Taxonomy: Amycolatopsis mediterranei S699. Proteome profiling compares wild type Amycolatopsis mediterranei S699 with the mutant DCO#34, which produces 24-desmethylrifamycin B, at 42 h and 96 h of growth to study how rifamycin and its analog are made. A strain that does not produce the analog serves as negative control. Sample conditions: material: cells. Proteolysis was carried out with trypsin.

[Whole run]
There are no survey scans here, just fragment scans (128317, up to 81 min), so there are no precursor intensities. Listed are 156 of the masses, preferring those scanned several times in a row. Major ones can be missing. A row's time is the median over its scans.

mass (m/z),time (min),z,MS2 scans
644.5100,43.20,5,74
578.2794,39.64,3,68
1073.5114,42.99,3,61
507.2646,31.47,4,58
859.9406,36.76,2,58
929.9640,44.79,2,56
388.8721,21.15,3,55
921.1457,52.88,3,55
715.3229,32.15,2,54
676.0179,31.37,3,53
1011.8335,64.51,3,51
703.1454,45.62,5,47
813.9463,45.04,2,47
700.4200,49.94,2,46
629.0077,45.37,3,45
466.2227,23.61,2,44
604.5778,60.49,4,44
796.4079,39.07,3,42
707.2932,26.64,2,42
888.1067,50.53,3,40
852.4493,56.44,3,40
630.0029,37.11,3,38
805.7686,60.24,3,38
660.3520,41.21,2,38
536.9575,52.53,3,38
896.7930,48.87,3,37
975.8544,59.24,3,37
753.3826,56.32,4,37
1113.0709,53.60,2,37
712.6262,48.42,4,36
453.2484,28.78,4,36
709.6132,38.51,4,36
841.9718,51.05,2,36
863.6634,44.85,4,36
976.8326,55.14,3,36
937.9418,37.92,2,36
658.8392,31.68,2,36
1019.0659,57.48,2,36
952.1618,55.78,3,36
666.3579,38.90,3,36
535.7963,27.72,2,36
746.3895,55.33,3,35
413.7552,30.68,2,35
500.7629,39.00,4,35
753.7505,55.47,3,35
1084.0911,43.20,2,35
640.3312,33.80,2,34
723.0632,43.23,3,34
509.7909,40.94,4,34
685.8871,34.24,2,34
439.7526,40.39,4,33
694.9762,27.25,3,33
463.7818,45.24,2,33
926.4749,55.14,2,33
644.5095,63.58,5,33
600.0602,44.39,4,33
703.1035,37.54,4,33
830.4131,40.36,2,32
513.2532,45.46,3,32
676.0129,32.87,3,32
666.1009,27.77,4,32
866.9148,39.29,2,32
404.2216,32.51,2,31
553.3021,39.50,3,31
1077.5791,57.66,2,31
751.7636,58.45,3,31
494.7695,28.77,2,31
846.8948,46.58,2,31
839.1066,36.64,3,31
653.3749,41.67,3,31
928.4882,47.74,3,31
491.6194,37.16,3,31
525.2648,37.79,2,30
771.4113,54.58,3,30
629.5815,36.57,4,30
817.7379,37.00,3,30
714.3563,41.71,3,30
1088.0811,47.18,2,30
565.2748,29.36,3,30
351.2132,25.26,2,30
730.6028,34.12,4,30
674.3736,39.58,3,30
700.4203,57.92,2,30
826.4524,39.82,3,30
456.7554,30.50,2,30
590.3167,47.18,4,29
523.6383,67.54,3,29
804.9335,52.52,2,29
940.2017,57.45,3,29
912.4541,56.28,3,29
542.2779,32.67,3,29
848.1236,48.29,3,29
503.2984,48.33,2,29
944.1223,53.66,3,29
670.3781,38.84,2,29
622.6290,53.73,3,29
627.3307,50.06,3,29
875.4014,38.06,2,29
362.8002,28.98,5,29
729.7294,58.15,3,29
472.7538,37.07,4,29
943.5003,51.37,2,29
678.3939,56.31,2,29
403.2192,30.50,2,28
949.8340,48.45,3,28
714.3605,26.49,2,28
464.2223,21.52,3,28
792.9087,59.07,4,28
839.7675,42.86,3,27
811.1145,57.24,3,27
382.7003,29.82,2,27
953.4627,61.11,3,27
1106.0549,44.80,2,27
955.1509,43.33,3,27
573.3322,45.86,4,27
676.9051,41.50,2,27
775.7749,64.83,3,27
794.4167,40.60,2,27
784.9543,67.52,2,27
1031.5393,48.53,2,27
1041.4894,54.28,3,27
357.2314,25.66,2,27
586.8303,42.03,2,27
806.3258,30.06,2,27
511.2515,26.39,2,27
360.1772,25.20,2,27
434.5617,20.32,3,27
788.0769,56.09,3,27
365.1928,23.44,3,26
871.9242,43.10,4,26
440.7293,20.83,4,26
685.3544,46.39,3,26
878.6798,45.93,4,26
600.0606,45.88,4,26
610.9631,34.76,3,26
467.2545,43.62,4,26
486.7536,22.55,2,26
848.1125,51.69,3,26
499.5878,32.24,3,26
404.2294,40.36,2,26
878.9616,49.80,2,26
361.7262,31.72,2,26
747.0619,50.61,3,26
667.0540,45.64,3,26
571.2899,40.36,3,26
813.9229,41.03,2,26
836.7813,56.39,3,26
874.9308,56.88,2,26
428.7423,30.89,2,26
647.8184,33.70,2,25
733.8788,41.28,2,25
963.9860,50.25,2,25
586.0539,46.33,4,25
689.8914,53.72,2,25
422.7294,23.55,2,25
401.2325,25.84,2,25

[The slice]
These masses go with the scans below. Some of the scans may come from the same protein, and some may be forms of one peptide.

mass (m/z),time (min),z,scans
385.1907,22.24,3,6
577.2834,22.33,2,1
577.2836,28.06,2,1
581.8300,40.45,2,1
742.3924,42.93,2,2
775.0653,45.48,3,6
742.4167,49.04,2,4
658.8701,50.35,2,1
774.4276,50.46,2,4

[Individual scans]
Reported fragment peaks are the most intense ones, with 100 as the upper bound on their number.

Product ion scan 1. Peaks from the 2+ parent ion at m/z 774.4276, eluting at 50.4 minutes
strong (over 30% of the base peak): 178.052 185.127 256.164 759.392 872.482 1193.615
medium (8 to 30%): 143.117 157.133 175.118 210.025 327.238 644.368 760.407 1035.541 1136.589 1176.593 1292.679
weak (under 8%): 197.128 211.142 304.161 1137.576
Peptide: LAAVGTYLDQVIER
Conf.: 99%
Annotated peaks: y1 (175.12) | y2 (304.16) | y5 (644.37) | y6 (759.39) | y7 (872.48) | y8 (1035.54) | y9 (1136.59) | y10 (1193.62) | y11 (1292.68) | b2 (185.13) | b3 (256.16) | y10-NH3 (1176.59) | a2 (157.13)

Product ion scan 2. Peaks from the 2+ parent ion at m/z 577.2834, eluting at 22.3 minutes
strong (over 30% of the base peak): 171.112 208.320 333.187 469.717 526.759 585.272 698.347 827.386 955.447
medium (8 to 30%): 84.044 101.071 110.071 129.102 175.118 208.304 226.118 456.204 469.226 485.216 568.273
Peptide: TPQELHDTGR
Conf.: 99%
Annotated peaks: y1 (175.12) | y3 (333.19) | y5 (585.27) | y6 (698.35) | y7 (827.39) | y8 (955.45) | y9++ (526.76) | b4 (456.20) | y8-H2O++ (469.23) | y8-NH3++ (469.72) | a2 (171.11) | precursor-H2O++ (568.27) | int PQ (226.12) | imm(E-H2O) (84.04) | imm(Q) (101.07) | imm(H) (110.07)

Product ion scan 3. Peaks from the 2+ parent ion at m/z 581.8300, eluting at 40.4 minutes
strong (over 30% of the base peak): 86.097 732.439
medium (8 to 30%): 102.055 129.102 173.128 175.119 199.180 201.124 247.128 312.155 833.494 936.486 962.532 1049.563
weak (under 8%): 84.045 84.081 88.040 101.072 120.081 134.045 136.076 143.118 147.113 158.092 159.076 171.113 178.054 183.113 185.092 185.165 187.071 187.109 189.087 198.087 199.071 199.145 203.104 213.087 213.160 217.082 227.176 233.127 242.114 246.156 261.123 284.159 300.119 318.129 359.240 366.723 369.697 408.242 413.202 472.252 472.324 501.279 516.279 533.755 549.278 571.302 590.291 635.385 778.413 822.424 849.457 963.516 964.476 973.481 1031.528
Peptide: ISETPYLLAR
Conf.: 99%
Annotated peaks: y1 (175.12) | y2 (246.16) | y3 (359.24) | y4 (472.32) | y5 (635.39) | y6 (732.44) | y6++ (366.72) | y7 (833.49) | y8 (962.53) | y9 (1049.56) | b2 (201.12) | y1-NH3 (158.09) | y7-H2O++ (408.24) | y9-H2O++ (516.28) | b2-H2O (183.11) | b3-H2O (312.16) | b4-H2O (413.20) | a2 (173.13) | int SE-CO (189.09) | int SE-H2O (199.07) | int LL-CO (199.18) | int SE (217.08) | int LL (227.18) | int PY-CO (233.13) | int PY (261.12) | int SET-H2O (300.12) | int SET (318.13) | imm(E-H2O) (84.05) | imm(L/I) (86.10) | imm(E) (102.06) | imm(Y) (136.08)

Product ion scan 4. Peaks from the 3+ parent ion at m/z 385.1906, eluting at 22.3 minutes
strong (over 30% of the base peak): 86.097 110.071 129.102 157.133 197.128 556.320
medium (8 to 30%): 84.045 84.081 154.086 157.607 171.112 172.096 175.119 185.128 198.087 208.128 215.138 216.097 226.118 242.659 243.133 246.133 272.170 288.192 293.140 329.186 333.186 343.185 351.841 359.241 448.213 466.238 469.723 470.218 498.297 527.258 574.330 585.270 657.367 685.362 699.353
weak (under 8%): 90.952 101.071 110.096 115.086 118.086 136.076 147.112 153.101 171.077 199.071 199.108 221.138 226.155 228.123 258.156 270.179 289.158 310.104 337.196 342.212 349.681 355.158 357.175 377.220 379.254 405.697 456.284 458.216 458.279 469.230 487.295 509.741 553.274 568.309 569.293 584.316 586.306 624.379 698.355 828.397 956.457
Same neutral mass as scan 2, in a different charge state and at about the same time. Shared peaks include that scan's y1, y3, y5 and y6.
Peptide: TPQELHDTGR
Conf.: 99%
Annotated peaks: y1 (175.12) | y3 (333.19) | y4 (448.21) | y5 (585.27) | y5++ (293.14) | y6 (698.36) | y6++ (349.68) | b2 (199.11) | b5 (569.29) | y4-NH3++ (216.10) | y8-H2O++ (469.23) | y8-NH3++ (469.72) | a2 (171.11) | int PQE (355.16) | imm(E-H2O) (84.05) | imm(L/I) (86.10) | imm(Q) (101.07) | imm(H) (110.07)

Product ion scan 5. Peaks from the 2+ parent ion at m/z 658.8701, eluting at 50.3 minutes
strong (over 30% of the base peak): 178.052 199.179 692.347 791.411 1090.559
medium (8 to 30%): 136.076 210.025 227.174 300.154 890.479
Peptide: LLAEVVWPAYR
Conf.: 90%
Annotated peaks: y5 (692.35) | y6 (791.41) | y7 (890.48) | y9 (1090.56) | b2 (227.17) | a2 (199.18) | int AEV (300.15) | imm(Y) (136.08)

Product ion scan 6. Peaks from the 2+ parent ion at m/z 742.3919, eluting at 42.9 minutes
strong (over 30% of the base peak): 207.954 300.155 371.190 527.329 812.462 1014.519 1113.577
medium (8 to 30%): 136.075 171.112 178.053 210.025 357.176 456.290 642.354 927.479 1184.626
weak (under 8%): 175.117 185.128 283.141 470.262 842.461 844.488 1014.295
Peptide: ADIAVSDGLDAPALR
Conf.: 99%
Annotated peaks: y1 (175.12) | y4 (456.29) | y5 (527.33) | y6 (642.35) | y8 (812.46) | y9 (927.48) | y10 (1014.52) | y11 (1113.58) | y12 (1184.63) | b3 (300.16) | b4 (371.19) | b5 (470.26) | int AV (171.11) | int IA (185.13) | int GLDA (357.18)

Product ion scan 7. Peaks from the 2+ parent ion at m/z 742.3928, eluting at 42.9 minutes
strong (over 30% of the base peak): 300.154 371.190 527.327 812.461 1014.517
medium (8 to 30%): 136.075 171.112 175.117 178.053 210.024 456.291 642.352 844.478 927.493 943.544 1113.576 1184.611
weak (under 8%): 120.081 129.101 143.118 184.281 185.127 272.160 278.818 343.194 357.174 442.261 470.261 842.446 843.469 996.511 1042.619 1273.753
Same precursor as scan 6 and at about the same time. Shared peaks include scan 6's y4, y5, y6, y8, y9, y10, y11 and y12.
Peptide: ADIAVSDGLDAPALR
Conf.: 99%
Annotated peaks: y1 (175.12) | y4 (456.29) | y5 (527.33) | y6 (642.35) | y8 (812.46) | y9 (927.49) | y10 (1014.52) | y11 (1113.58) | y12 (1184.61) | b3 (300.15) | b4 (371.19) | b5 (470.26) | y10-H2O (996.51) | a3 (272.16) | a4 (343.19) | a5 (442.26) | int AV-CO (143.12) | int AV (171.11) | int IA (185.13) | int GLDA (357.17)

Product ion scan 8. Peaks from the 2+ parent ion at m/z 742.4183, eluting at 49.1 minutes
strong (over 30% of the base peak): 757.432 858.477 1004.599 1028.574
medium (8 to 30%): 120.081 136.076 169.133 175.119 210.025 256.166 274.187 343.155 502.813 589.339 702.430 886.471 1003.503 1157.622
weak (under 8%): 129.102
Peptide: AALAEGLTPPGFLAR
Conf.: 90%
Annotated peaks: y1 (175.12) | y7 (757.43) | y8 (858.48) | y10 (1028.57) | y11 (1157.62) | b3 (256.17) | imm(F) (120.08)

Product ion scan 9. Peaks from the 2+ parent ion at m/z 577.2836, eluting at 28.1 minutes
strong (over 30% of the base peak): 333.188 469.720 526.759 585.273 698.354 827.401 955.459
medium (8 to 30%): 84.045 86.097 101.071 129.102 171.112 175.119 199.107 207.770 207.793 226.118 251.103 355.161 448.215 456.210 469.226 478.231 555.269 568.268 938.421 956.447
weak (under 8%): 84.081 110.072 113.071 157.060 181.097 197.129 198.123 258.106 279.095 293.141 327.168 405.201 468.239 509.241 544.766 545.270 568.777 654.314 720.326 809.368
Same precursor as scan 2, but 6 min later. Shared peaks include that scan's b4, y1, y3, y5, y6, y7, y8 and y9++.
Peptide: TPQELHDTGR
Conf.: 99%
Annotated peaks: y1 (175.12) | y3 (333.19) | y4 (448.22) | y5 (585.27) | y5++ (293.14) | y6 (698.35) | y7 (827.40) | y8 (955.46) | y8++ (478.23) | y9++ (526.76) | b2 (199.11) | b3 (327.17) | b4 (456.21) | y7-H2O++ (405.20) | y8-H2O++ (469.23) | y8-NH3++ (469.72) | b2-H2O (181.10) | a2 (171.11) | precursor-NH3++ (568.78) | int PQ-CO (198.12) | int PQ (226.12) | int QE (258.11) | int PQE (355.16) | int PQELHD (720.33) | imm(E-H2O) (84.05) | imm(L/I) (86.10) | imm(Q) (101.07) | imm(H) (110.07)

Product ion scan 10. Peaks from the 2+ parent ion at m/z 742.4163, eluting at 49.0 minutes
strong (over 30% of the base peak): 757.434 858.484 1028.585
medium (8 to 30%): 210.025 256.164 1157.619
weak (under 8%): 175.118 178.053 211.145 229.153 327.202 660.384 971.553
Same precursor as scan 8 and at about the same time. Shared peaks include that scan's b3, y1, y7, y8, y10 and y11.
Peptide: AALAEGLTPPGFLAR
Conf.: 99%
Annotated peaks: y1 (175.12) | y6 (660.38) | y7 (757.43) | y8 (858.48) | y10 (1028.59) | y11 (1157.62) | b3 (256.16) | b4 (327.20)

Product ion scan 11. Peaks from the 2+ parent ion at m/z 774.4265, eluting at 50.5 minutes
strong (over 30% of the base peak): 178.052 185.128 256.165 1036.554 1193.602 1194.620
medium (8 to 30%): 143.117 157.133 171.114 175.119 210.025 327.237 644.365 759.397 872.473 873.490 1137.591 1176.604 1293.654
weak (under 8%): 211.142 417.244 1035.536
The same precursor as scan 1 and at about the same time. Shared peaks include that scan's b2, b3, y1, y5, y6, y7, y8 and y10.
Peptide: LAAVGTYLDQVIER
Conf.: 99%
Annotated peaks: y1 (175.12) | y3 (417.24) | y5 (644.37) | y6 (759.40) | y7 (872.47) | y8 (1035.54) | y10 (1193.60) | b2 (185.13) | b3 (256.17) | a2 (157.13)

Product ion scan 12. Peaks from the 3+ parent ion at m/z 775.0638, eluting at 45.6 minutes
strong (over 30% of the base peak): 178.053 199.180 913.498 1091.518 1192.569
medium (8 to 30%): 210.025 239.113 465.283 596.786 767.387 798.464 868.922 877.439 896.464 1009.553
Peptide: no reliable match

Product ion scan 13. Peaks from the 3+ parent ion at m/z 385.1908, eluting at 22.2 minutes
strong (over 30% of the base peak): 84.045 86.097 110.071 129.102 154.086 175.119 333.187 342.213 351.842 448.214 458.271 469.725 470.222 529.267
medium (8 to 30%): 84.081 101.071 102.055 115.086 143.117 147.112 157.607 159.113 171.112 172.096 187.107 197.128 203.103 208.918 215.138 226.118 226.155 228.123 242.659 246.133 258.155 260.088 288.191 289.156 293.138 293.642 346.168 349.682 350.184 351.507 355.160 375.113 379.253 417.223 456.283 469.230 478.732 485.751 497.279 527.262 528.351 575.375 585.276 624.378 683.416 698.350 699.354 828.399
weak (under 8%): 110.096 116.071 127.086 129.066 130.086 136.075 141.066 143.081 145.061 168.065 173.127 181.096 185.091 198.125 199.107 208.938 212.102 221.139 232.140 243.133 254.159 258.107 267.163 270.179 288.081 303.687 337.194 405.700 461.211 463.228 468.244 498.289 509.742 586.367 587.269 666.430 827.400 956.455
The same precursor as scan 4 and at about the same time. The peaks in common include scan 4's b2, y1, y3, y4, y5, y5++, y6 and y6++.
Peptide: TPQELHDTGR
Conf.: 99%
Annotated peaks: y1 (175.12) | y2 (232.14) | y3 (333.19) | y4 (448.21) | y5 (585.28) | y5++ (293.14) | y6 (698.35) | y6++ (349.68) | y7 (827.40) | y9+++ (351.51) | b2 (199.11) | y8-H2O++ (469.23) | b2-H2O (181.10) | a2 (171.11) | int PQE (355.16) | int PQEL (468.24) | imm(E-H2O) (84.05) | imm(L/I) (86.10) | imm(Q) (101.07) | imm(E) (102.06) | imm(H) (110.07)

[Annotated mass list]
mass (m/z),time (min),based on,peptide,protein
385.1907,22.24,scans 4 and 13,TPQELHDTGR,DUF885 domain-containing protein (A0A9R0NVR3)
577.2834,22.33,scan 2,TPQELHDTGR,DUF885 domain-containing protein (A0A9R0NVR3)
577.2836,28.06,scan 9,TPQELHDTGR,DUF885 domain-containing protein (A0A9R0NVR3)
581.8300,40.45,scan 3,ISETPYLLAR,Short-chain dehydrogenase (A0A9R0UE96)
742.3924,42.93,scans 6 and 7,ADIAVSDGLDAPALR,DUF885 domain-containing protein (A0A9R0NVR3)
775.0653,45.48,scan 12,unassigned,-
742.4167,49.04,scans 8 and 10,AALAEGLTPPGFLAR,DUF885 domain-containing protein (A0A9R0NVR3)
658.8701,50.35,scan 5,LLAEVVWPAYR,DUF885 domain-containing protein (A0A9R0NVR3)
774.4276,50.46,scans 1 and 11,LAAVGTYLDQVIER,DUF885 domain-containing protein (A0A9R0NVR3)

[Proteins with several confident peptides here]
- Scans 1, 2, 4, 5, 6, 7, 8, 9, 10, 11 and 13: 5 peptides of DUF885 domain-containing protein (RAM_15115, A0A9R0NVR3). These scans cover residues 1747-1761, 1784-1797, 1800-1814, 1846-1856 and 1901-1910 of its 2209 residues.